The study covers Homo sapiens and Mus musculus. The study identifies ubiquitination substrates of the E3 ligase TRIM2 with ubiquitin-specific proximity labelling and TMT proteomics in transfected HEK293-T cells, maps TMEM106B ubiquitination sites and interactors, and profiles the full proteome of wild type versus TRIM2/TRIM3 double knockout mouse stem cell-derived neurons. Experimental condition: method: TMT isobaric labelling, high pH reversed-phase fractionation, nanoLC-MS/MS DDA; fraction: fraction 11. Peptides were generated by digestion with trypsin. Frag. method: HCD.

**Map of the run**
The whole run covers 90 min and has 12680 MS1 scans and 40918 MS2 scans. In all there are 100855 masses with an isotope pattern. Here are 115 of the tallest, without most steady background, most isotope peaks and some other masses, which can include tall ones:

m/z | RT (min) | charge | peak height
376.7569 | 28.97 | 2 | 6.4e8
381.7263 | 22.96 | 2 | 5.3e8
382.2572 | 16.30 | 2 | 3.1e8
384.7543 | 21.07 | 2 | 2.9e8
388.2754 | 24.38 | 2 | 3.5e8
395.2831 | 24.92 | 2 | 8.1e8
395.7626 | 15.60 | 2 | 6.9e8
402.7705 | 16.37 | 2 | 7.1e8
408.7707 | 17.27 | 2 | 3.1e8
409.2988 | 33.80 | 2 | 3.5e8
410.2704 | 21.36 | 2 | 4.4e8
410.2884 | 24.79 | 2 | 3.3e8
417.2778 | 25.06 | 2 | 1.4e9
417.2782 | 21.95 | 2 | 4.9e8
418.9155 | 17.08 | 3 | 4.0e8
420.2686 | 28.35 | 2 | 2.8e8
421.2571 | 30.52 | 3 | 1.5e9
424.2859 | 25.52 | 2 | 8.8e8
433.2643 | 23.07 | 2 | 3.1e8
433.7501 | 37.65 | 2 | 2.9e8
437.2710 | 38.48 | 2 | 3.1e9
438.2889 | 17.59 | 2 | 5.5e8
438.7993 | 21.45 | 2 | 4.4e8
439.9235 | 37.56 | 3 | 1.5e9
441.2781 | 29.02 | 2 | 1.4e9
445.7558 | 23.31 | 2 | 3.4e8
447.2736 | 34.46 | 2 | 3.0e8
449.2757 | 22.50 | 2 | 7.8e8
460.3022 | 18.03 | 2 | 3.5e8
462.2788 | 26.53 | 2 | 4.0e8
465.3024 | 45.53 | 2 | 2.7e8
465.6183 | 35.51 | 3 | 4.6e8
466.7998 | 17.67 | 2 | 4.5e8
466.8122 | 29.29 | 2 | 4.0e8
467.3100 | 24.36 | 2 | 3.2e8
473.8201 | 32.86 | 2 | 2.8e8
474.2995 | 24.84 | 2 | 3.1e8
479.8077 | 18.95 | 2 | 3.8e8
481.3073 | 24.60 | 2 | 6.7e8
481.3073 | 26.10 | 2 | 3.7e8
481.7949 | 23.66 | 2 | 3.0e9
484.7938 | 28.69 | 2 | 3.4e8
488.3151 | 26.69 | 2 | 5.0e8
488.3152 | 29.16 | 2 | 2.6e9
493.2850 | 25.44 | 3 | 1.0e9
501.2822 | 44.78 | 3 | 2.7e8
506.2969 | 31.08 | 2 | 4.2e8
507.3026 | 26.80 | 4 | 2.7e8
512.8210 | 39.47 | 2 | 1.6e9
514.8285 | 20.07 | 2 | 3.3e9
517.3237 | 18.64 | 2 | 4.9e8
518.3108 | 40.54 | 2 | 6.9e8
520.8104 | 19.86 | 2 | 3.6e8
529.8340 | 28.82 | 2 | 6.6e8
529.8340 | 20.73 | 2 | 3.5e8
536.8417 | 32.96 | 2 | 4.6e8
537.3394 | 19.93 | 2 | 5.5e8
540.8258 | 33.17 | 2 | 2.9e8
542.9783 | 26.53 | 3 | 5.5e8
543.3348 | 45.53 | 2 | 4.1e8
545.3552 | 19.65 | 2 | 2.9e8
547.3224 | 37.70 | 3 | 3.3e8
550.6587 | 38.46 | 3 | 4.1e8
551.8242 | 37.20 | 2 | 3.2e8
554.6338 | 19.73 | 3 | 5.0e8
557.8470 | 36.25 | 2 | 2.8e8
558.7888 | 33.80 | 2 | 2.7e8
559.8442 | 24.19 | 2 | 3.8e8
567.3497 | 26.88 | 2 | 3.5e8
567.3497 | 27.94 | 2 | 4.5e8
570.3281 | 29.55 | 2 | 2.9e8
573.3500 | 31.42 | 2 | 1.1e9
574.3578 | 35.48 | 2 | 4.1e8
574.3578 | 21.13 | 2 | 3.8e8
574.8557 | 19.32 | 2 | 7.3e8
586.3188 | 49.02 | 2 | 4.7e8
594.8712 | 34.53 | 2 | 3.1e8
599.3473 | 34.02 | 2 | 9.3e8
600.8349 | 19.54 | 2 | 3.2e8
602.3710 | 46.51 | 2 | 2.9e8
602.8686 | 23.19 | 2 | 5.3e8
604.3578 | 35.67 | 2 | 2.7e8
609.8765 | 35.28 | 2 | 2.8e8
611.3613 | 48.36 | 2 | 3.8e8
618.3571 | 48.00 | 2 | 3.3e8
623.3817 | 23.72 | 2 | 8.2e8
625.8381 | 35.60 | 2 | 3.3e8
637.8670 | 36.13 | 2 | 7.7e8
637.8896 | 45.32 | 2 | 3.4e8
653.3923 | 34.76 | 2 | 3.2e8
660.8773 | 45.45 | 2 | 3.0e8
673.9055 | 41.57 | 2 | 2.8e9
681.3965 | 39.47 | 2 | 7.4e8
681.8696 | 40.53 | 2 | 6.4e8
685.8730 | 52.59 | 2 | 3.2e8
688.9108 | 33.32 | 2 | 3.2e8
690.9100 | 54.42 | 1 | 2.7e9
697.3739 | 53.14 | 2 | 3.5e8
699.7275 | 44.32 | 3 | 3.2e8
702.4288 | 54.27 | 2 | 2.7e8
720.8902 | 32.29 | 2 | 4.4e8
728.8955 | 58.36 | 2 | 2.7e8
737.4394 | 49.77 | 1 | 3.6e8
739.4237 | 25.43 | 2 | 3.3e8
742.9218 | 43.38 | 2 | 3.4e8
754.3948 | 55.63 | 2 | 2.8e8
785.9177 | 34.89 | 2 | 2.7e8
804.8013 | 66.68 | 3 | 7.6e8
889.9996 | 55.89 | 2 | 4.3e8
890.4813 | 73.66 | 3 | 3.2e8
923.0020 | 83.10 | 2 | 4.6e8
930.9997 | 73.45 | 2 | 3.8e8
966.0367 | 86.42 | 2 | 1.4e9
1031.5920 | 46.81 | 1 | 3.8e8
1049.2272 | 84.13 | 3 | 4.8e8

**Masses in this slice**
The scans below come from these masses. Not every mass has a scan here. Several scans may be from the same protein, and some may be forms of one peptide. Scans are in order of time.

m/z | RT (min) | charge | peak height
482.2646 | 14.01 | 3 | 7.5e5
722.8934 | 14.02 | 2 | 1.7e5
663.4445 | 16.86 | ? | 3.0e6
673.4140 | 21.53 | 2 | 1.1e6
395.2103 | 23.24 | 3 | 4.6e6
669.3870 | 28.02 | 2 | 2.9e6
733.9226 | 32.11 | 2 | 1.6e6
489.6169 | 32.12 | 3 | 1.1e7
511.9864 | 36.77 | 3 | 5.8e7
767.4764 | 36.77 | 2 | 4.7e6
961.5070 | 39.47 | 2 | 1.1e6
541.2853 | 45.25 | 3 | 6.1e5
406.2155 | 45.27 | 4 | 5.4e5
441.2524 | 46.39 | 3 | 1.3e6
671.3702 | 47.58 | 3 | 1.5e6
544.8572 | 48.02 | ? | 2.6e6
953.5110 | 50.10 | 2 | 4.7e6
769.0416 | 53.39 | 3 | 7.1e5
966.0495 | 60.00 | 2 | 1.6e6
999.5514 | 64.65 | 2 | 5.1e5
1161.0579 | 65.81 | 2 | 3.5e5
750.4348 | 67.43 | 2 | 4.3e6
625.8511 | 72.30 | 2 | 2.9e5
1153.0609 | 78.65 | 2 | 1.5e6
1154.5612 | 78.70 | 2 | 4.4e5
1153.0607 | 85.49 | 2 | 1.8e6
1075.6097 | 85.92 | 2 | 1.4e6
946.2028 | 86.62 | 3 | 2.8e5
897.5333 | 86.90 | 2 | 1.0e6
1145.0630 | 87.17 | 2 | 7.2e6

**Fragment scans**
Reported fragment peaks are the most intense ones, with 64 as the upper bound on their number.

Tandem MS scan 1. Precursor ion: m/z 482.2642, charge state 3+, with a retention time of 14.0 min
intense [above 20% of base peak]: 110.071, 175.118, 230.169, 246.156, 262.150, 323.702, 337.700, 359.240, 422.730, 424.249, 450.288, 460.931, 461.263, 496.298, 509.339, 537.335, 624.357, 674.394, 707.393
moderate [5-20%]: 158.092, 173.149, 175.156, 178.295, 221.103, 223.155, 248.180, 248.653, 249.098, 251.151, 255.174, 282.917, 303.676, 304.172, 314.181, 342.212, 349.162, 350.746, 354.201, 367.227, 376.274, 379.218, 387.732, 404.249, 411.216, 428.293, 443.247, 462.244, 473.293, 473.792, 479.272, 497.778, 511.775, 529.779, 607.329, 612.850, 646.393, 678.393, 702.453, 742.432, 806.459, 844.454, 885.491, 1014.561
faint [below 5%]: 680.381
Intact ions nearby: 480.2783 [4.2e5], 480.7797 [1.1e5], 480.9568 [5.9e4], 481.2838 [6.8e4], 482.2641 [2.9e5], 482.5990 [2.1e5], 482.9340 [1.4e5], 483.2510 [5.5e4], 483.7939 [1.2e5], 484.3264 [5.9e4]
Peptide call: (+229.16)-HGIHM(+15.99)QHIAR, 99%
Ion assignments:
- imm(H), 110.071
- y1-NH3, 158.092
- y1, 175.118
- int(IH-CO), 223.155
- intact tag, 230.169
- y2, 246.156
- y4 2+, 248.653
- int(IH), 251.151
- y5-NH3 2+, 304.172
- b4 2+, 337.700
- y3-NH3, 342.212
- y3, 359.240
- b1, 367.227
- b5 2+, 411.216
- b2, 424.249
- precursor-CH4SO 3+, 460.931
- precursor-CH4SO 3+ M+1, 461.263
- y4-NH3, 479.272
- y4, 496.298
- a3, 509.339
- b3, 537.335
- y5-NH3, 607.329
- y5, 624.357
- a4, 646.393
- b4, 674.394
- y6-CH4SO, 707.393
- y7-CH4SO, 844.454
- b6-CH4SO, 885.491
- y9-CH4SO, 1014.561

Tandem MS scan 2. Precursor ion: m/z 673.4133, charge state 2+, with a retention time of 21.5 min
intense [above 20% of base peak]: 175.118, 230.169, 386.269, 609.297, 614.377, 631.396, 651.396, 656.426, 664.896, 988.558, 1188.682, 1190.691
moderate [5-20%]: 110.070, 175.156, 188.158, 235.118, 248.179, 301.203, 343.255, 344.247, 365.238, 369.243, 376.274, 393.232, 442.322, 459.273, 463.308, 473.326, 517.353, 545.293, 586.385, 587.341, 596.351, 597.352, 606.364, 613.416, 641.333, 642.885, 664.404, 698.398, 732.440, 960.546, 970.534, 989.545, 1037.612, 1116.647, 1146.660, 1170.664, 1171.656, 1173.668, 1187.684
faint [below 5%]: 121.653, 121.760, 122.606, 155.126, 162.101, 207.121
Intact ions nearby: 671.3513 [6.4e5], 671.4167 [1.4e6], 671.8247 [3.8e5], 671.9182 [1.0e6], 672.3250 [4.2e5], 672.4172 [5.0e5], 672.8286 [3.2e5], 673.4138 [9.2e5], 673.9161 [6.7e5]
Peptide call: (+229.16)-RVETPASK(+229.16), 60%
Ion assignments:
- intact tag, 230.169
- y1, 376.274
- b1, 386.269
- y2, 463.308
- a3, 586.385
- b3-NH3, 597.352
- b3, 614.377
- y4, 631.396
- precursor-H2O 2+, 664.404
- precursor-NH3 2+, 664.896
- b4-NH3, 698.398
- y5, 732.440
- y7, 960.546
- b7, 970.534

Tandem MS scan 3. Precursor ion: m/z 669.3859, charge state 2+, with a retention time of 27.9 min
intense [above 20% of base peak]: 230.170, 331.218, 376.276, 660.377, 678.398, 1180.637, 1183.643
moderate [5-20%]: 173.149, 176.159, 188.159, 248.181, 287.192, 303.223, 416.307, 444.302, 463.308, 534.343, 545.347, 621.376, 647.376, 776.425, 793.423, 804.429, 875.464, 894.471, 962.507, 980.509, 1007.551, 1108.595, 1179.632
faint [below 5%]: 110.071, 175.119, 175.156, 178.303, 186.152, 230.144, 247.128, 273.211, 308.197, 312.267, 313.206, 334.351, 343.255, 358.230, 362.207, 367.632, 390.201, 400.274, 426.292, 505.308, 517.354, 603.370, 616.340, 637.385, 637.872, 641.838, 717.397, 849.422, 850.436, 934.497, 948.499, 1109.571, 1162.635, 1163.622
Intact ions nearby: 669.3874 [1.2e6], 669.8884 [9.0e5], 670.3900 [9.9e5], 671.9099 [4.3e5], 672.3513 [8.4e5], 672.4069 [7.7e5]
Peptide call: (+229.16)-TLTDGSASK(+229.16), 99%
Ion assignments:
- intact tag, 230.170
- a1, 303.223
- b1, 331.218
- y1, 376.276
- a2, 416.307
- b2-H2O, 426.292
- b2, 444.302
- y2, 463.308
- a3, 517.354
- y3, 534.343
- b3, 545.347
- y4-H2O, 603.370
- y4, 621.376
- b4, 660.377
- y5, 678.398
- b5, 717.397
- y6, 793.423
- b6, 804.429
- b7, 875.464
- y7, 894.471
- a8, 934.497
- b8, 962.507
- y8, 1007.551

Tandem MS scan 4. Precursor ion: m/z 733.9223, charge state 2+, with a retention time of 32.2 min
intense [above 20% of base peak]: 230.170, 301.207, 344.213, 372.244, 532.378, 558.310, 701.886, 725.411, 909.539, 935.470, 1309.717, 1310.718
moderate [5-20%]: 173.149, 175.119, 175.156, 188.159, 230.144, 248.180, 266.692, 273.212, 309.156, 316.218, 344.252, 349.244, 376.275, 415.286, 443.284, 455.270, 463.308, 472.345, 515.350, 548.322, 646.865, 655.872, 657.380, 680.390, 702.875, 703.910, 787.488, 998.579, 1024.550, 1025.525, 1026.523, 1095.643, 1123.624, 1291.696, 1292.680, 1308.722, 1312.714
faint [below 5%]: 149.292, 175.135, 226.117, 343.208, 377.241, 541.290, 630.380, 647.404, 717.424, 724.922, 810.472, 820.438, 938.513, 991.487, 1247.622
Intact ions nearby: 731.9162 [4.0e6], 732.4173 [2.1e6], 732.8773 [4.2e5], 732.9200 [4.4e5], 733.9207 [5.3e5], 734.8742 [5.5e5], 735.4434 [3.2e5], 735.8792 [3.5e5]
Peptide call: (+229.16)-NVDVYDK(+229.16)R, 99%
Ion assignments:
- y1, 175.119
- intact tag, 230.170
- a1, 316.218
- b1, 344.213
- a2, 415.286
- b2, 443.284
- y5 2+, 455.270
- y2-NH3, 515.350
- y2, 532.378
- b3-NH3, 541.290
- b3, 558.310
- y3-NH3, 630.380
- b7 2+, 646.865
- y3, 647.404
- b4, 657.380
- precursor-H2O 2+, 724.922
- precursor-NH3 2+, 725.411
- y4, 810.472
- b5, 820.438
- y5, 909.539
- b6, 935.470
- y6, 1024.550
- y7, 1123.624

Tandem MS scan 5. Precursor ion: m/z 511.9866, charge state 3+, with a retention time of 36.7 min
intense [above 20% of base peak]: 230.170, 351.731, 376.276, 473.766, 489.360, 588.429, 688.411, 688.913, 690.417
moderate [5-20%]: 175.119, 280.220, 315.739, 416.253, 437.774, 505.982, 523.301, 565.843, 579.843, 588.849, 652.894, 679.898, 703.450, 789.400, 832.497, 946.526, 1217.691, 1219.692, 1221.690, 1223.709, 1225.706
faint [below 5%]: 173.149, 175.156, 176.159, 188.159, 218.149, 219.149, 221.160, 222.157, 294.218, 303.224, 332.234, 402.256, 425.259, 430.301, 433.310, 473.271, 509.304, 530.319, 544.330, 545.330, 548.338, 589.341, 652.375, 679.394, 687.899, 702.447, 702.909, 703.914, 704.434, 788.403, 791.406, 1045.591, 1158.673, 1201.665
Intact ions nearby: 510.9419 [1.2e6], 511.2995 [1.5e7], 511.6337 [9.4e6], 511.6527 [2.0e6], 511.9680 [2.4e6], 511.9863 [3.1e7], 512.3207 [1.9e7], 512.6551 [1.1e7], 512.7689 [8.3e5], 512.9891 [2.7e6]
Peptide call: (+229.16)-K(+229.16)DEDVLK(+229.16), 99%
Ion assignments:
- intact tag, 230.170
- b1 2+, 294.218
- b2 2+, 351.731
- y1, 376.276
- b3 2+, 416.253
- b4 2+, 473.766
- y2, 489.360
- precursor-H2O 3+, 505.982
- b5 2+, 523.301
- b6 2+, 579.843
- y3, 588.429
- y4, 703.450
- y5, 832.497
- b4, 946.526
- b5, 1045.591
- b6, 1158.673

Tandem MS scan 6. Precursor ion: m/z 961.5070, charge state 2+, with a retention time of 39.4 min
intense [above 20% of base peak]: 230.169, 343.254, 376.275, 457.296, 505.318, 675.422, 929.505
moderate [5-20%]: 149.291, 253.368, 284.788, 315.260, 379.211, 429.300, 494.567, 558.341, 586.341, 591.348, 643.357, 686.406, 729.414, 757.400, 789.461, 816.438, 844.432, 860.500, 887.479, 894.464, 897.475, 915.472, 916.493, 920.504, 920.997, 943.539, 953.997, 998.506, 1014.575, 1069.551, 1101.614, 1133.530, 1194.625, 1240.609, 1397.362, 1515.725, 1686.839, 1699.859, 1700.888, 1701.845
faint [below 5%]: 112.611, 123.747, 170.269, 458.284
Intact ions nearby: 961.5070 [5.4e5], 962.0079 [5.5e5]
Peptide call: (+229.16)-LNEGNSAM(+15.99)ANGIEK(+229.16), 99%
Ion assignments:
- intact tag, 230.169
- a1, 315.260
- b1, 343.254
- y1, 376.275
- a2, 429.300
- b2, 457.296
- y2, 505.318
- a3, 558.341
- b3, 586.341
- b4, 643.357
- y4, 675.422
- b5, 757.400
- y5, 789.461
- a6, 816.438
- b6, 844.432
- y6, 860.500
- a7, 887.479
- b7, 915.472
- precursor-CH4SO 2+, 929.505
- y7-CH4SO, 943.539
- b8-CH4SO, 998.506
- y8-CH4SO, 1014.575
- b9-CH4SO, 1069.551
- y9-CH4SO, 1101.614
- b9, 1133.530
- b11-CH4SO, 1240.609

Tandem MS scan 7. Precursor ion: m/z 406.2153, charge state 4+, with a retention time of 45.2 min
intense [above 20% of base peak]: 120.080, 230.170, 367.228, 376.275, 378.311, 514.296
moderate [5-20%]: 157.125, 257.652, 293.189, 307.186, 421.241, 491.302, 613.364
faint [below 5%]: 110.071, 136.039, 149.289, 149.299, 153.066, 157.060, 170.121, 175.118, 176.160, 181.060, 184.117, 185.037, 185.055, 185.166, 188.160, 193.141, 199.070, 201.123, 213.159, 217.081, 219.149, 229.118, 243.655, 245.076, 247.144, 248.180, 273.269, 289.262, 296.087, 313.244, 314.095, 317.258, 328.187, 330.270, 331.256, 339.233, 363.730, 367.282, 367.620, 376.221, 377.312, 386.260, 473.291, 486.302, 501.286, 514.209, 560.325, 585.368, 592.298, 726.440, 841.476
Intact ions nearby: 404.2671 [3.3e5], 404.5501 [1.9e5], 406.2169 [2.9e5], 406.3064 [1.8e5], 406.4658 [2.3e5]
Peptide call: (+229.16)-HFVLDEC(+57.02)DK(+229.16) picked at isotope +1, 90%
Ion assignments:
- imm(H), 110.071
- imm(F), 120.080
- b1 2+, 184.117
- int(VL-CO), 185.166
- int(LD-CO), 201.123
- int(VL), 213.159
- int(DE-CO), 217.081
- int(FV-CO), 219.149
- int(LD), 229.118
- intact tag, 230.170
- int(DE), 245.076
- int(FV), 247.144
- b2 2+, 257.652
- b3 2+, 307.186
- int(VLD), 328.187
- a1, 339.233
- b4 2+, 363.730
- b1, 367.228
- y1, 376.275
- b5 2+, 421.241
- y2-H2O, 473.291
- a2, 486.302
- y2, 491.302
- b2, 514.296
- a3, 585.368
- b3, 613.364
- b5, 841.476

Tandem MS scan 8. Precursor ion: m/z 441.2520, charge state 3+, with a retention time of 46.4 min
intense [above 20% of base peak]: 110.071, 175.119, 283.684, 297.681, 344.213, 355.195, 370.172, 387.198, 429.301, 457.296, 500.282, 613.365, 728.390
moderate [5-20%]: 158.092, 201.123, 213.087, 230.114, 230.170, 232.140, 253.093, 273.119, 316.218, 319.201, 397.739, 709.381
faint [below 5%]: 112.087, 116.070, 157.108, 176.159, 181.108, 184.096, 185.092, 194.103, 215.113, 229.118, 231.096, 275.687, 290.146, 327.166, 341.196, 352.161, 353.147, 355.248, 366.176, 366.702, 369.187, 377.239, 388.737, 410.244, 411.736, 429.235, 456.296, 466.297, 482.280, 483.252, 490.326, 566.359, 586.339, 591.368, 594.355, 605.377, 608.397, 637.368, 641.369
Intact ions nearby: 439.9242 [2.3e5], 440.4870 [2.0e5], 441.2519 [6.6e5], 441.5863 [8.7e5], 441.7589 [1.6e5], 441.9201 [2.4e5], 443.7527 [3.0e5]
Peptide call: (+229.16)-NIHDIIPDR, 99%
Ion assignments:
- imm(H), 110.071
- imm(R-NH3), 112.087
- y1-H2O, 157.108
- y1-NH3, 158.092
- y1, 175.119
- int(PD-CO), 185.092
- y3 2+, 194.103
- int(DI-CO), 201.123
- int(PD), 213.087
- int(DI), 229.118
- intact tag, 230.170
- int(HD), 253.093
- y2-NH3, 273.119
- y2, 290.146
- b3 2+, 297.681
- a1, 316.218
- b1, 344.213
- b4 2+, 355.195
- int(IHD), 366.176
- y3-H2O, 369.187
- y3-NH3, 370.172
- y3, 387.198
- b5 2+, 411.736
- a2, 429.301
- b2, 457.296
- y4-NH3, 483.252
- y4, 500.282
- a3, 566.359
- b3, 594.355
- y5, 613.365
- b4, 709.381
- y6, 728.390

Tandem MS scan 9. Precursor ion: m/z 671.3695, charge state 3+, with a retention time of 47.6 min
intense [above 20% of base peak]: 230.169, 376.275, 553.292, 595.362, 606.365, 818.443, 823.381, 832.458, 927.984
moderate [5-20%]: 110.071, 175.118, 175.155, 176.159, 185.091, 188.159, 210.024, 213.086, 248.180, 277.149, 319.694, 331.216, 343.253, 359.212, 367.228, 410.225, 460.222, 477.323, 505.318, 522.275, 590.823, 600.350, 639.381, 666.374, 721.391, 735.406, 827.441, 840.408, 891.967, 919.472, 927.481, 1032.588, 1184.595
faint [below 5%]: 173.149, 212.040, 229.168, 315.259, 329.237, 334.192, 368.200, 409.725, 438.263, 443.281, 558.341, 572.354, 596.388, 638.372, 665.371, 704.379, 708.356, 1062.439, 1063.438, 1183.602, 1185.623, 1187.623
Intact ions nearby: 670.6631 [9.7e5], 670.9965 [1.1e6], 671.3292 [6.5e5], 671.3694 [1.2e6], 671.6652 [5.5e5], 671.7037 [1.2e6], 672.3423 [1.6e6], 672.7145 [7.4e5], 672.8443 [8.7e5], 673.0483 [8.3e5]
Peptide call: (+229.16)-EYWDK(+229.16)PEETK(+229.16), 99%
Ion assignments:
- intact tag, 230.169
- a1, 331.216
- b1, 359.212
- y1, 376.275
- y2, 477.323
- b2, 522.275
- b5 2+, 590.823
- y6 2+, 595.362
- y3, 606.365
- precursor-H2O 3+, 665.371
- b3, 708.356
- y4, 735.406
- y9-H2O 2+, 818.443
- b4, 823.381
- y9 2+, 827.441
- y5, 832.458

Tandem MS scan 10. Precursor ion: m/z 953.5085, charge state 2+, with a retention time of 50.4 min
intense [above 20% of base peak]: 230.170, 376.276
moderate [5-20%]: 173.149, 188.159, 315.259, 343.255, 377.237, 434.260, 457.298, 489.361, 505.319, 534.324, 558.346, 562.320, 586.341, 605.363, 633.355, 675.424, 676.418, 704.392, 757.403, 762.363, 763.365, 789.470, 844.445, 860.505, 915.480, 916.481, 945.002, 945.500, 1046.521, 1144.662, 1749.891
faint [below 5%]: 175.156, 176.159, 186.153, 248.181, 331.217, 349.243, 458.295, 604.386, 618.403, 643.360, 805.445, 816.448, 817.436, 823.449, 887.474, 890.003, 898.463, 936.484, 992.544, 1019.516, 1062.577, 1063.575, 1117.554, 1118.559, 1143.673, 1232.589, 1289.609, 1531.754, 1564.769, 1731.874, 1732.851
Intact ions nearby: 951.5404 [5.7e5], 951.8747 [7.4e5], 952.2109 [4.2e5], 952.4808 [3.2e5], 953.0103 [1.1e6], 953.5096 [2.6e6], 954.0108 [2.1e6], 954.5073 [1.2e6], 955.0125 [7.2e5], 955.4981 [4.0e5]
Relative to scan 6, this peptide measures about 16.00 Da lighter. The peaks in common include scan 6's b5, b6, b7, y1, y2, y4, y5 and y6. Shifted by that mass: that scan's b9 to 1117.554.
Peptide call: (+229.16)-LNEGNSAMANGIEK(+229.16), 99%
Ion assignments:
- intact tag, 230.170
- a1, 315.259
- b1, 343.255
- y1, 376.276
- b2, 457.298
- y2, 505.319
- a3, 558.346
- b3, 586.341
- y3, 618.403
- b4, 643.360
- y4, 675.424
- b5, 757.403
- y5, 789.470
- a6, 816.448
- b6, 844.445
- y6, 860.505
- a7, 887.474
- b7, 915.480
- b7 M+1, 916.481
- precursor-NH3 2+, 945.002
- precursor-NH3 2+ M+1, 945.500
- b8, 1046.521
- y8, 1062.577
- y8 M+1, 1063.575
- b9, 1117.554
- b9 M+1, 1118.559

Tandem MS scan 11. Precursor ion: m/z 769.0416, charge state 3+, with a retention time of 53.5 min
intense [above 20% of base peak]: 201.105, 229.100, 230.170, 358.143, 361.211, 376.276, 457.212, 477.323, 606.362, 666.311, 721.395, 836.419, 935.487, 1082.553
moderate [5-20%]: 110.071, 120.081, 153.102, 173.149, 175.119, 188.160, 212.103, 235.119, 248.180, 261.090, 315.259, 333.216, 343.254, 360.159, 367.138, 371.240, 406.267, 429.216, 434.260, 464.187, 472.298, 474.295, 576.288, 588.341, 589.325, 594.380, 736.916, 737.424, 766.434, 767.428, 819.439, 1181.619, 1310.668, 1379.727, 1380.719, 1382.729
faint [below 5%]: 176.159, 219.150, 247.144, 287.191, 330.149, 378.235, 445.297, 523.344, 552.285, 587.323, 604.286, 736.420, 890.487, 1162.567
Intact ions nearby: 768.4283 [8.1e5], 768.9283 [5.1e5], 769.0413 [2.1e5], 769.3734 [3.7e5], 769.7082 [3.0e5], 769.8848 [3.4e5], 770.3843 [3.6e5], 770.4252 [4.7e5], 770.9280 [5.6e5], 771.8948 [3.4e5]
Peptide call: (+229.16)-FM(+15.99)QDPMEVFVDDETK(+229.16), 60%; (+229.16)-FMQDPM(+15.99)EVFVDDETK(+229.16), 40%
The doubt is over which residue is modified.
Ion assignments under the best match:
- imm(F), 120.081
- intact tag, 230.170
- int(PME), 358.143
- int(MEV), 360.159
- y1, 376.276
- int(PMEV), 457.212
- y2, 477.323
- y3, 606.362
- y4, 721.395
- y5, 836.419
- y6, 935.487
- y7, 1082.553
- y8, 1181.619
- y9, 1310.668

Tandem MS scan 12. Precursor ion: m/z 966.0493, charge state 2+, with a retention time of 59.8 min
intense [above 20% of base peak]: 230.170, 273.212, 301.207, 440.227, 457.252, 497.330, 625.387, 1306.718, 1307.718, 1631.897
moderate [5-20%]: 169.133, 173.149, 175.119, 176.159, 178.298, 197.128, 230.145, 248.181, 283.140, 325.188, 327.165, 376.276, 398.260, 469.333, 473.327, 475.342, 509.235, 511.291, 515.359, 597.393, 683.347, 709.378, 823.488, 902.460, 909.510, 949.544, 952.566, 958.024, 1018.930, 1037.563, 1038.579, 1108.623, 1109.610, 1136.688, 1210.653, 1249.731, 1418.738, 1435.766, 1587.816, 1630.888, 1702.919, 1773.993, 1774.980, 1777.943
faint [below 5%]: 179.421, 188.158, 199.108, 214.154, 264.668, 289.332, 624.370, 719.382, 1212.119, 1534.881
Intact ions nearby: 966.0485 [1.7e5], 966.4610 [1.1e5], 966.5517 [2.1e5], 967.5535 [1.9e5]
Peptide call: (+229.16)-APVQPTAGALLPEPGQR, 99%
Ion assignments:
- int(PV-CO), 169.133
- y1, 175.119
- int(PV), 197.128
- int(PT), 199.108
- intact tag, 230.170
- a1, 273.212
- int(PGQ), 283.140
- b1, 301.207
- int(PVQ), 325.188
- int(QPT), 327.165
- b2, 398.260
- y4-NH3, 440.227
- y4, 457.252
- a3, 469.333
- b3, 497.330
- int(PEPGQ), 509.235
- int(PTAGAL), 511.291
- a4, 597.393
- b4, 625.387
- y6, 683.347
- y14-NH3 2+, 709.378
- b6, 823.488
- y8, 909.510
- y13, 1306.718
- y16, 1630.888

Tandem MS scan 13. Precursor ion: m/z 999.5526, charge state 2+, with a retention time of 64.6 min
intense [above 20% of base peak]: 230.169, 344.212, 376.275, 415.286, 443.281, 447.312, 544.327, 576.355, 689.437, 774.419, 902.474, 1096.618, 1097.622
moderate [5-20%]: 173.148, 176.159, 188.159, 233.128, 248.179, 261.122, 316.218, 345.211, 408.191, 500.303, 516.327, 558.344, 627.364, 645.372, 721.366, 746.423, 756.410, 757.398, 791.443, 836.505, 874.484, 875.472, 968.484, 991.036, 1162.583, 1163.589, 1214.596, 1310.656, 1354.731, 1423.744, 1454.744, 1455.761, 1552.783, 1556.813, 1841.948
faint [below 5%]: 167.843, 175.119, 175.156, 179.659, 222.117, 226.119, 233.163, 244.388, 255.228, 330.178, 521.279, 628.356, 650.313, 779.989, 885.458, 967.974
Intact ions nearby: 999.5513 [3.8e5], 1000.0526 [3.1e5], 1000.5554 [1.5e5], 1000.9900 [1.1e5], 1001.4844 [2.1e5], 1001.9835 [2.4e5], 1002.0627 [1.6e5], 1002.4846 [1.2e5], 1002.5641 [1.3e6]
Peptide call: (+229.16)-NVTTEQPYFIEAK(+229.16), 99%
Ion assignments:
- int(QP), 226.119
- intact tag, 230.169
- int(PY-CO), 233.128
- int(PY), 261.122
- a1, 316.218
- b1, 344.212
- y1, 376.275
- int(PYF), 408.191
- a2, 415.286
- b2, 443.281
- y2, 447.312
- a3, 516.327
- b3, 544.327
- y3-H2O, 558.344
- y3, 576.355
- b4-H2O, 627.364
- b4, 645.372
- int(PYFIE), 650.313
- y4, 689.437
- a5, 746.423
- b5-H2O, 756.410
- b5-NH3, 757.398
- b5, 774.419
- y5, 836.505
- a6, 874.484
- b6-NH3, 885.458
- b6, 902.474
- precursor-NH3 2+, 991.036
- y7, 1096.618
- b8, 1162.583
- b8 M+1, 1163.589

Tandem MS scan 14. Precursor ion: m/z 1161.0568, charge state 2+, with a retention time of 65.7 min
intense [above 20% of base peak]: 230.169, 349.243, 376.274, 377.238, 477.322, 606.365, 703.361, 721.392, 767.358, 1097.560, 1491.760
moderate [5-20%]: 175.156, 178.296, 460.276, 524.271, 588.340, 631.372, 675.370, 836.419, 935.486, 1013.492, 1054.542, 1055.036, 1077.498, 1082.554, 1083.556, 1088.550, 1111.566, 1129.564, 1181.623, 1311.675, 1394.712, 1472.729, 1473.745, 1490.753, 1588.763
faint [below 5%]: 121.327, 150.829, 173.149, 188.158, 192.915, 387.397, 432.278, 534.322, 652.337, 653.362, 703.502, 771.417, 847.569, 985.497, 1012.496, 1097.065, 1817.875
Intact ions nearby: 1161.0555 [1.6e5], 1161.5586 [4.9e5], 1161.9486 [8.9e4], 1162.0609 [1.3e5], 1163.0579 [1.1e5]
Peptide call: (+229.16)-FM(+15.99)QDPM(+15.99)EVFVDDETK(+229.16), 99%
Ion assignments:
- intact tag, 230.169
- a1, 349.243
- y1, 376.274
- b1, 377.238
- b2-CH4SO, 460.276
- y2, 477.322
- b2, 524.271
- y3, 606.365
- b3, 652.337
- b4-CH4SO, 703.361
- y4, 721.392
- b4, 767.358
- y5, 836.419
- y6, 935.486
- y7, 1082.554
- y7 M+1, 1083.556
- y8, 1181.623
- y11-CH4SO, 1490.753

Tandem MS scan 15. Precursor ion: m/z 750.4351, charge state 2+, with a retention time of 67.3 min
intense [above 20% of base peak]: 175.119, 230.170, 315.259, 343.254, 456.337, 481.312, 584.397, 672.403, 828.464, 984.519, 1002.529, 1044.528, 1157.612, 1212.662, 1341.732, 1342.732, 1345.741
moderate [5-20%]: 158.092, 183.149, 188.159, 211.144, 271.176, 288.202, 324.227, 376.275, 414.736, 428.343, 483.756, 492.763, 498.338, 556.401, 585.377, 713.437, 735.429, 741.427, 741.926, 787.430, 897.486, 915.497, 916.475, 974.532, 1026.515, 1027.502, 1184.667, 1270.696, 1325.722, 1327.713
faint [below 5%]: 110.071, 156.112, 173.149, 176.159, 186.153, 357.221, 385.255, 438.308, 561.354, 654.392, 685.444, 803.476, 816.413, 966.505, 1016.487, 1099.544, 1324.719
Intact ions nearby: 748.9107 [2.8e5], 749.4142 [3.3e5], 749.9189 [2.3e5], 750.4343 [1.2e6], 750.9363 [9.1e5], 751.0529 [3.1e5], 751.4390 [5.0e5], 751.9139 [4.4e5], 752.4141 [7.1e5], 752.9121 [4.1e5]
Peptide call: (+229.16)-LLQEDSSPLLR, 99%
Ion assignments:
- y1-NH3, 158.092
- y1, 175.119
- int(PL-CO), 183.149
- int(PL), 211.144
- intact tag, 230.170
- y2-NH3, 271.176
- y2, 288.202
- a1, 315.259
- int(PLL), 324.227
- b1, 343.254
- a2, 428.343
- b2, 456.337
- y4-NH3, 481.312
- y4, 498.338
- a3, 556.401
- b3, 584.397
- y6-H2O, 654.392
- y6, 672.403
- a4, 685.444
- b4, 713.437
- precursor-H2O 2+, 741.427
- precursor-NH3 2+, 741.926
- y7, 787.430
- b5, 828.464
- b6-H2O, 897.486
- b6, 915.497
- y8, 916.475
- a7, 974.532
- b7-H2O, 984.519
- b7, 1002.529
- y9-H2O, 1026.515
- y9-NH3, 1027.502
- y9, 1044.528
- y10, 1157.612
- a9, 1184.667
- b9, 1212.662

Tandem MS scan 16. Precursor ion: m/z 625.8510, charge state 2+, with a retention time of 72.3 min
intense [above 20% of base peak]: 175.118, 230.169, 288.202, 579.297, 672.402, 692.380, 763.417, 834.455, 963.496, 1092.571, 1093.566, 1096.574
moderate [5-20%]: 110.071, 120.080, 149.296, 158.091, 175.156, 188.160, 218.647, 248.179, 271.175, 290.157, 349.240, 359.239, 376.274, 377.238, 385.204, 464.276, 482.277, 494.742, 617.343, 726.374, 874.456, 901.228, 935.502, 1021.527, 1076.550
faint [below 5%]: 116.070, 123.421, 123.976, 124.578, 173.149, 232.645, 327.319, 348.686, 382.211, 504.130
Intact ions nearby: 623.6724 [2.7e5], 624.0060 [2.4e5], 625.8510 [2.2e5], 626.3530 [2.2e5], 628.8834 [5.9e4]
Peptide call: (+229.16)-FSDLAAELR, 99%
Ion assignments:
- imm(F), 120.080
- y1-NH3, 158.091
- y1, 175.118
- intact tag, 230.169
- y2-NH3, 271.175
- y2, 288.202
- a1, 349.240
- b1, 377.238
- int(LAAE), 385.204
- b3, 579.297
- y6, 672.402
- b4, 692.380
- b5, 763.417
- b6, 834.455
- y8, 874.456
- a7, 935.502
- b7, 963.496

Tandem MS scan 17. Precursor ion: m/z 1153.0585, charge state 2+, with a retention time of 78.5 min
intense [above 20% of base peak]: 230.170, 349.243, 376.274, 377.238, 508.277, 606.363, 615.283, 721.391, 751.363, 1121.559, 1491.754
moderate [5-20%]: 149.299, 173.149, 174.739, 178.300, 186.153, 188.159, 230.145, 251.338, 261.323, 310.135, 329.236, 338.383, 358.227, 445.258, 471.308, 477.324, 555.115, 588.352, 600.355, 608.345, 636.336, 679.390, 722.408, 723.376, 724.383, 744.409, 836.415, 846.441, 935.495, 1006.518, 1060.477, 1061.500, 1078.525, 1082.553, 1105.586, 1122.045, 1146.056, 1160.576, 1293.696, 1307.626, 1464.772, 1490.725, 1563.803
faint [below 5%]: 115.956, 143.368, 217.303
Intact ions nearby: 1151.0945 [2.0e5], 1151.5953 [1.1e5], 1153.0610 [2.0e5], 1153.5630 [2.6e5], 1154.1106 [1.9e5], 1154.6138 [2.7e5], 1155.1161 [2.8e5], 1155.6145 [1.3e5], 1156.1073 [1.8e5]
Relative to scan 14, the neutral mass is about 16.00 Da lighter. Shared peaks include scan 14's b1, y1, y2, y3, y4, y5 and y7. Moved by the same mass: that scan's b2 to 508.277, b3 to 636.336, b4 to 751.363.
Peptide call: (+229.16)-FMQDPM(+15.99)EVFVDDETK(+229.16), 99%
Ion assignments:
- intact tag, 230.170
- a1, 349.243
- y1, 376.274
- b1, 377.238
- y2, 477.324
- b2, 508.277
- y3-H2O, 588.352
- y3, 606.363
- a3, 608.345
- b3, 636.336
- y4, 721.391
- b4, 751.363
- y5, 836.415
- y7, 1082.553

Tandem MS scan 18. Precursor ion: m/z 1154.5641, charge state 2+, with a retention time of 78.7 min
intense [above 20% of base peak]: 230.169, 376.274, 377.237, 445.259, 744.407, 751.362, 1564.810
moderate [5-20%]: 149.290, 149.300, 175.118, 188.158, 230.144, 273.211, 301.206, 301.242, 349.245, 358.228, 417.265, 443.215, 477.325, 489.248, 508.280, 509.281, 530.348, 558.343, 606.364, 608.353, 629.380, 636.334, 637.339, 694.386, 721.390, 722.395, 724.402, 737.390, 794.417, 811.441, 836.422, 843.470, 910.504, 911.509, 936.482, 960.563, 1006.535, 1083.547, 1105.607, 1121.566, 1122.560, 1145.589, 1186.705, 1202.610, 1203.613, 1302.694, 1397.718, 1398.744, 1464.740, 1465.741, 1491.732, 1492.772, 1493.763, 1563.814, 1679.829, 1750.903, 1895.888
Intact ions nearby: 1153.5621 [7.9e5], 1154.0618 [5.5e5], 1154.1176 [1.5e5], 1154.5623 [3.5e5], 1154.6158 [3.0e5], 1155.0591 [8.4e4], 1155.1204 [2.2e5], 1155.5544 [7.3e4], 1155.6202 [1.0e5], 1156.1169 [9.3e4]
Peptide call: (+229.16)-FMQDPM(+15.99)EVFVDDETK(+229.16) picked at isotope +3, 95%
Ion assignments:
- intact tag, 230.169
- a1, 349.245
- y1, 376.274
- b1, 377.237
- y2, 477.325
- b2, 508.280
- b2 M+1, 509.281
- y3, 606.364
- b3, 636.334
- b3 M+1, 637.339
- y4, 721.390
- y4 M+1, 722.395
- b4, 751.362
- y5, 836.422

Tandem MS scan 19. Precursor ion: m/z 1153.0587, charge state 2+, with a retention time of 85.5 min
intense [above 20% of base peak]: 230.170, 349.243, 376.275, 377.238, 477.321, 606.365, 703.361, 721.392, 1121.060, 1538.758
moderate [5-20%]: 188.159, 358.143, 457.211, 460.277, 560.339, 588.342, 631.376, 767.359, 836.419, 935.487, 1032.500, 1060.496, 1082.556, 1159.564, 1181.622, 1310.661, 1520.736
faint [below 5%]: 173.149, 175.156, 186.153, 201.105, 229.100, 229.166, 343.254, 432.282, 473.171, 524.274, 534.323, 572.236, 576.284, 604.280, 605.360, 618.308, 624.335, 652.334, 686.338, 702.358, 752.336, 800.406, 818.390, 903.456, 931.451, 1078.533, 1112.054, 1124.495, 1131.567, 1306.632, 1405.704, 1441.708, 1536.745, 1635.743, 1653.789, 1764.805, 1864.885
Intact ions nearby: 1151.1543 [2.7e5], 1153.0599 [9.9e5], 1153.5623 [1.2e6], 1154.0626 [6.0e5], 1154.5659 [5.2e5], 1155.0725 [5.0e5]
Same precursor as scan 17, but 7 min later. A modification may sit on another residue here, which would move the fragments between the two sites. Recurring here: scan 17's b1, y1, y2, y3, y4, y5 and y7.
Peptide call: (+229.16)-FM(+15.99)QDPMEVFVDDETK(+229.16), 99%
Ion assignments:
- int(PM-CO), 201.105
- int(PM), 229.100
- intact tag, 230.170
- a1, 349.243
- int(PME), 358.143
- y1, 376.275
- b1, 377.238
- int(PMEV), 457.211
- b2-CH4SO, 460.277
- int(DPME), 473.171
- y2, 477.321
- b2, 524.274
- int(PMEVF), 604.280
- y3, 606.365
- a3, 624.335
- b3, 652.334
- b4-CH4SO, 703.361
- y4, 721.392
- b4, 767.359
- y12-H2O 2+, 818.390
- y5, 836.419
- b6-CH4SO, 931.451
- y6, 935.487
- b7-CH4SO, 1060.496
- y7, 1082.556
- precursor-CH4SO 2+, 1121.060
- b7, 1124.495
- b8-CH4SO, 1159.564
- y8, 1181.622
- b9-CH4SO, 1306.632
- y9, 1310.661
- b10-CH4SO, 1405.704
- y10, 1441.708
- y11-H2O, 1520.736
- y11, 1538.758
- y12, 1653.789
- y13-NH3, 1764.805
- y14-CH4SO, 1864.885

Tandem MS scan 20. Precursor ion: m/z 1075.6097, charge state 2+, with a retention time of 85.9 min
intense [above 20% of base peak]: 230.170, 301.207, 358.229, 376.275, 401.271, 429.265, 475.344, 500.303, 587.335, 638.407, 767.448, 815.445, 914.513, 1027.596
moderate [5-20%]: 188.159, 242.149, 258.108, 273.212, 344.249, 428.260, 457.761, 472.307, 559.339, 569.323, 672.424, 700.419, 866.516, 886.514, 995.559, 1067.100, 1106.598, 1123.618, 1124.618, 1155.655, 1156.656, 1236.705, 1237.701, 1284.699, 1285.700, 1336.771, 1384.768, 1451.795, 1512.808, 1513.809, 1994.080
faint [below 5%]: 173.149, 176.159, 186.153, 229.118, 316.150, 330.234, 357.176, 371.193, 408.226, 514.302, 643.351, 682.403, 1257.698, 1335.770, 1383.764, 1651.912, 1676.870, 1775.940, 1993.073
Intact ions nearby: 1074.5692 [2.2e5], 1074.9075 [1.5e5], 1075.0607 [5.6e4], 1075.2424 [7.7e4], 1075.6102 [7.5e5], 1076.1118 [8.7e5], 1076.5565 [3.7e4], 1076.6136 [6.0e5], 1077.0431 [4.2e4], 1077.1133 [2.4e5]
Peptide call: (+229.16)-AGAASLDVIQEVEYVK(+229.16), 99%
Ion assignments:
- int(LD), 229.118
- intact tag, 230.170
- int(IQ), 242.149
- int(QE), 258.108
- a1, 273.212
- b1, 301.207
- int(SLD), 316.150
- a2, 330.234
- int(QEV), 357.176
- b2, 358.229
- int(IQE), 371.193
- y1, 376.275
- a3, 401.271
- b3, 429.265
- a4, 472.307
- y2, 475.344
- b4, 500.303
- a5, 559.339
- b5-H2O, 569.323
- b5, 587.335
- y3, 638.407
- a6, 672.424
- b6-H2O, 682.403
- b6, 700.419
- y4, 767.448
- b7, 815.445
- y5, 866.516
- a8, 886.514
- b8, 914.513
- y6, 995.559
- b9, 1027.596
- precursor-NH3 2+, 1067.100
- y7-NH3, 1106.598
- y7, 1123.618
- y7 M+1, 1124.618
- b10, 1155.655
- b10 M+1, 1156.656
- y8, 1236.705
- b11, 1284.699
- b11 M+1, 1285.700
- y9, 1335.770
- b12, 1383.764
- b13, 1512.808
- b13 M+1, 1513.809

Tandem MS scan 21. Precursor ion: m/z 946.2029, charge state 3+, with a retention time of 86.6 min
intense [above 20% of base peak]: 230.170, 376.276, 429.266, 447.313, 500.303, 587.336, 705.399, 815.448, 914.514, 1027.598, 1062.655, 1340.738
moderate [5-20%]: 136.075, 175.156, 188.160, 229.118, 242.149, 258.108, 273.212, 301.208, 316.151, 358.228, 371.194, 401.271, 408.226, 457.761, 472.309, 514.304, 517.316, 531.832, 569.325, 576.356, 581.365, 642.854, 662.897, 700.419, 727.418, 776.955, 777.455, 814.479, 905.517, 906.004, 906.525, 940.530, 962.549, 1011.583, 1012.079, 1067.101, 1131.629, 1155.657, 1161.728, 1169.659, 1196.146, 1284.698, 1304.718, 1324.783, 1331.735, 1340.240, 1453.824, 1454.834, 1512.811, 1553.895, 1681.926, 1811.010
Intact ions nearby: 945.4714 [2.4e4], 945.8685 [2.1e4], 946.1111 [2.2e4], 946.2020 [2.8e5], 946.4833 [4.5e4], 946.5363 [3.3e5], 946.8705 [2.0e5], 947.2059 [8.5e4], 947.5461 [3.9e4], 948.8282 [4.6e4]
Relative to scan 20, the neutral mass is about 686.38 Da heavier. Shared peaks include that scan's b6, b7, b8, b9, b10, b11, b13 and y1. Moved by the same mass: that scan's y2 to 1161.728 (y6 here), y3 to 1324.783 (y7 here), y4 to 1453.824 (y8 here).
Peptide call: (+229.16)-AGAASLDVIQEVEYVK(+229.16)EEAK(+229.16), 99%
Ion assignments:
- imm(Y), 136.075
- int(LD), 229.118
- intact tag, 230.170
- int(IQ), 242.149
- int(QE), 258.108
- a1, 273.212
- b1, 301.208
- int(SLD), 316.151
- b2, 358.228
- int(IQE), 371.194
- y1, 376.276
- a3, 401.271
- b3, 429.266
- y2, 447.313
- a4, 472.309
- b4, 500.303
- y5 2+, 531.832
- b5-H2O, 569.325
- y3, 576.356
- y6 2+, 581.365
- b5, 587.336
- y7 2+, 662.897
- b6, 700.419
- y4, 705.399
- y8 2+, 727.418
- y9 2+, 776.955
- y9 2+ M+1, 777.455
- b7, 815.448
- b8, 914.514
- precursor-NH3 3+, 940.530
- y13 2+, 1011.583
- y13 2+ M+1, 1012.079
- b9, 1027.598
- y5, 1062.655
- b10, 1155.657
- y6, 1161.728
- y17-NH3 2+, 1196.146
- b11, 1284.698
- y7, 1324.783
- y8, 1453.824
- y8 M+1, 1454.834
- b13, 1512.811

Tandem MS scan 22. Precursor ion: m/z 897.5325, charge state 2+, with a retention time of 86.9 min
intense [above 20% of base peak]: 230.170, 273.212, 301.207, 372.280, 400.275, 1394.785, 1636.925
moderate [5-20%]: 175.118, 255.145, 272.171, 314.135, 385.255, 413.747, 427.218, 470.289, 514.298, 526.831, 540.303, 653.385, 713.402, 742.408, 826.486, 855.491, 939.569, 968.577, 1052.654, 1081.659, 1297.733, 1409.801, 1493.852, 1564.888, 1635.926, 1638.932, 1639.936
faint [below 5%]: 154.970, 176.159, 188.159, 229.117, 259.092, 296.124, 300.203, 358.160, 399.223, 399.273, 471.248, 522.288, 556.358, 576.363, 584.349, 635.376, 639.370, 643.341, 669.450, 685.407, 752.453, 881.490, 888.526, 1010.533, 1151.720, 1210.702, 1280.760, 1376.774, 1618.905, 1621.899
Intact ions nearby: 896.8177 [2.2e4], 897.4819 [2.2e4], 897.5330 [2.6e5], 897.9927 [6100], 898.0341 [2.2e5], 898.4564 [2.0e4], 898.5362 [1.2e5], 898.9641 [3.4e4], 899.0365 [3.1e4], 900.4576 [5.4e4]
Peptide call: (+229.16)-AVPSELLLVEEIPR, 99%
Ion assignments:
- y1, 175.118
- int(VE), 229.117
- intact tag, 230.170
- y2-NH3, 255.145
- int(EE), 259.092
- y2, 272.171
- a1, 273.212
- int(PSE-H2O), 296.124
- b1, 301.207
- int(PSE), 314.135
- int(VEE), 358.160
- a2, 372.280
- y3, 385.255
- b2, 400.275
- int(PSEL), 427.218
- int(LVEE), 471.248
- y4, 514.298
- int(PSELL), 540.303
- y5, 643.341
- int(PSELLL), 653.385
- a5, 685.407
- b5, 713.402
- y6, 742.408
- b6, 826.486
- y7, 855.491
- precursor-H2O 2+, 888.526
- b7, 939.569
- y8, 968.577
- b8, 1052.654
- y9, 1081.659
- b9, 1151.720
- y10, 1210.702
- b10, 1280.760
- y11, 1297.733
- y12-H2O, 1376.774
- y12, 1394.785
- b11, 1409.801
- y13, 1493.852

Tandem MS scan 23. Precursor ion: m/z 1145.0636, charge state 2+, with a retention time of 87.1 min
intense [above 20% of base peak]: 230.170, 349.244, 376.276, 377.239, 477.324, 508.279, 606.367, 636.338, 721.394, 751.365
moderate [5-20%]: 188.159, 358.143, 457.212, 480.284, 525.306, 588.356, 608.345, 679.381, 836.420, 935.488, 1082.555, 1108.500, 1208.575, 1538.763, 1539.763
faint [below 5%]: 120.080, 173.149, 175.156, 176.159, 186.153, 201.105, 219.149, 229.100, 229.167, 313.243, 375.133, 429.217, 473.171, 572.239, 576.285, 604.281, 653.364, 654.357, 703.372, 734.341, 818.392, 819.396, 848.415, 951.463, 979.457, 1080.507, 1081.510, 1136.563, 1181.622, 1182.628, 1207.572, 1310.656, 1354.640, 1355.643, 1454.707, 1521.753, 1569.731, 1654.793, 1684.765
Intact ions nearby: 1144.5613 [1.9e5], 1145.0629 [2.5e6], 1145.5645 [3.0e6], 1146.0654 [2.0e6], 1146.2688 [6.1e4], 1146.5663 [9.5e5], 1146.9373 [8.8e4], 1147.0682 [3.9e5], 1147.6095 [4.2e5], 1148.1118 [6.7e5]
Compared with scan 17, the neutral mass is about 15.99 Da lighter. The peaks in common include that scan's b3, b4, y1, y2, y3, y4, y5 and y7.
Peptide call: (+229.16)-FMQDPMEVFVDDETK(+229.16), 99%
Ion assignments:
- imm(F), 120.080
- int(PM-CO), 201.105
- int(PM), 229.100
- intact tag, 230.170
- a1, 349.244
- int(PME), 358.143
- int(MQD), 375.133
- y1, 376.276
- b1, 377.239
- int(PMEV), 457.212
- int(DPME), 473.171
- y2, 477.324
- a2, 480.284
- b2, 508.279
- y3-H2O, 588.356
- int(PMEVF), 604.281
- y3, 606.367
- a3, 608.345
- b3, 636.338
- y4, 721.394
- b4-NH3, 734.341
- b4, 751.365
- y12-H2O 2+, 818.392
- y5-NH3, 819.396
- y5, 836.420
- b5, 848.415
- y6, 935.488
- a6, 951.463
- b6, 979.457
- a7, 1080.507
- a7 M+1, 1081.510
- y7, 1082.555
- b7, 1108.500
- y8, 1181.622
- y8 M+1, 1182.628
- b8, 1207.572
- b8 M+1, 1208.575
- b9, 1354.640
- y11, 1538.763
- y11 M+1, 1539.763

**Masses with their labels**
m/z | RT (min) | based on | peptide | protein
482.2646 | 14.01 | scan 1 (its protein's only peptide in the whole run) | (+229.16)-HGIHM(+15.99)QHIAR | Acp1 (rests on one peptide)
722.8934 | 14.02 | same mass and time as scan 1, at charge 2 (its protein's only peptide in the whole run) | (+229.16)-HGIHM(+15.99)QHIAR | Acp1 (rests on one peptide)
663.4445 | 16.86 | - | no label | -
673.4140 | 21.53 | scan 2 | (+229.16)-RVETPASK(+229.16) (uncertain) | Septin9, if the peptide is right
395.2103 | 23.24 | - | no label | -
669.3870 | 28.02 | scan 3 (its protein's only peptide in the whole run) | (+229.16)-TLTDGSASK(+229.16) | Ice1 (rests on one peptide)
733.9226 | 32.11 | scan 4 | (+229.16)-NVDVYDK(+229.16)R | Eif4g2
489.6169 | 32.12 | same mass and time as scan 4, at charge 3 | (+229.16)-NVDVYDK(+229.16)R | Eif4g2
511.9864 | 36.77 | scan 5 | (+229.16)-K(+229.16)DEDVLK(+229.16) | Ddx39a
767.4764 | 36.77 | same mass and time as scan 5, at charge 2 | (+229.16)-K(+229.16)DEDVLK(+229.16) | Ddx39a
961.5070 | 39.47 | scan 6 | (+229.16)-LNEGNSAM(+15.99)ANGIEK(+229.16) | Septin9
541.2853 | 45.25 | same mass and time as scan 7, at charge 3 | (+229.16)-HFVLDEC(+57.02)DK(+229.16) picked at isotope +1 | Ddx39a
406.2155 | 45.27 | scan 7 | (+229.16)-HFVLDEC(+57.02)DK(+229.16) picked at isotope +1 | Ddx39a
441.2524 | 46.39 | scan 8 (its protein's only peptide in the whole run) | (+229.16)-NIHDIIPDR | Ankh (rests on one peptide)
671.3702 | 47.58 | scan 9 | (+229.16)-EYWDK(+229.16)PEETK(+229.16) | Acsf3
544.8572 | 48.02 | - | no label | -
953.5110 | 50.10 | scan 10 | (+229.16)-LNEGNSAMANGIEK(+229.16) | Septin9
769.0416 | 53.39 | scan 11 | (+229.16)-FM(+15.99)QDPMEVFVDDETK(+229.16) (site uncertain) | Ddx39a
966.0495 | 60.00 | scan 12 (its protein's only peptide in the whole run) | (+229.16)-APVQPTAGALLPEPGQR | Hoxb4 (rests on one peptide)
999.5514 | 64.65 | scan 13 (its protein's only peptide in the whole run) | (+229.16)-NVTTEQPYFIEAK(+229.16) | Ttc21b (rests on one peptide)
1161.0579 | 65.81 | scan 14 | (+229.16)-FM(+15.99)QDPM(+15.99)EVFVDDETK(+229.16) | Ddx39a
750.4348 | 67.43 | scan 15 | (+229.16)-LLQEDSSPLLR | Ddx41
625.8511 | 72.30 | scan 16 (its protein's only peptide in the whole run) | (+229.16)-FSDLAAELR | Abca2 (rests on one peptide)
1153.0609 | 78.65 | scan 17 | (+229.16)-FMQDPM(+15.99)EVFVDDETK(+229.16) | Ddx39a
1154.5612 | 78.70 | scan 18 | (+229.16)-FMQDPM(+15.99)EVFVDDETK(+229.16) picked at isotope +3 | Ddx39a
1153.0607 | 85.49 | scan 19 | (+229.16)-FM(+15.99)QDPMEVFVDDETK(+229.16) | Ddx39a
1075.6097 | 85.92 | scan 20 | (+229.16)-AGAASLDVIQEVEYVK(+229.16) | Ddx41
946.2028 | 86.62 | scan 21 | (+229.16)-AGAASLDVIQEVEYVK(+229.16)EEAK(+229.16) | Ddx41
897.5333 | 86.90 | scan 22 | (+229.16)-AVPSELLLVEEIPR | Acsf3
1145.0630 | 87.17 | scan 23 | (+229.16)-FMQDPMEVFVDDETK(+229.16) | Ddx39a

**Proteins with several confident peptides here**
- Scans 5, 7, 11, 14, 17, 18, 19 and 23: 3 peptides of ATP-dependent RNA helicase DDX39A (Ddx39a, Q8VDW0). These scans cover residues 155-161, 191-199 and 241-255 of its 427 residues.
- Scans 9 and 22: 2 peptides of Malonate--CoA ligase ACSF3, mitochondrial (Acsf3, Q3URE1). These scans cover residues 433-442 and 543-556 of its 583 residues.
- Scans 15, 20 and 21: 3 peptides of Probable ATP-dependent RNA helicase DDX41 (Ddx41, Q91VN6). These scans cover residues 283-293 and 401-420 of its 622 residues.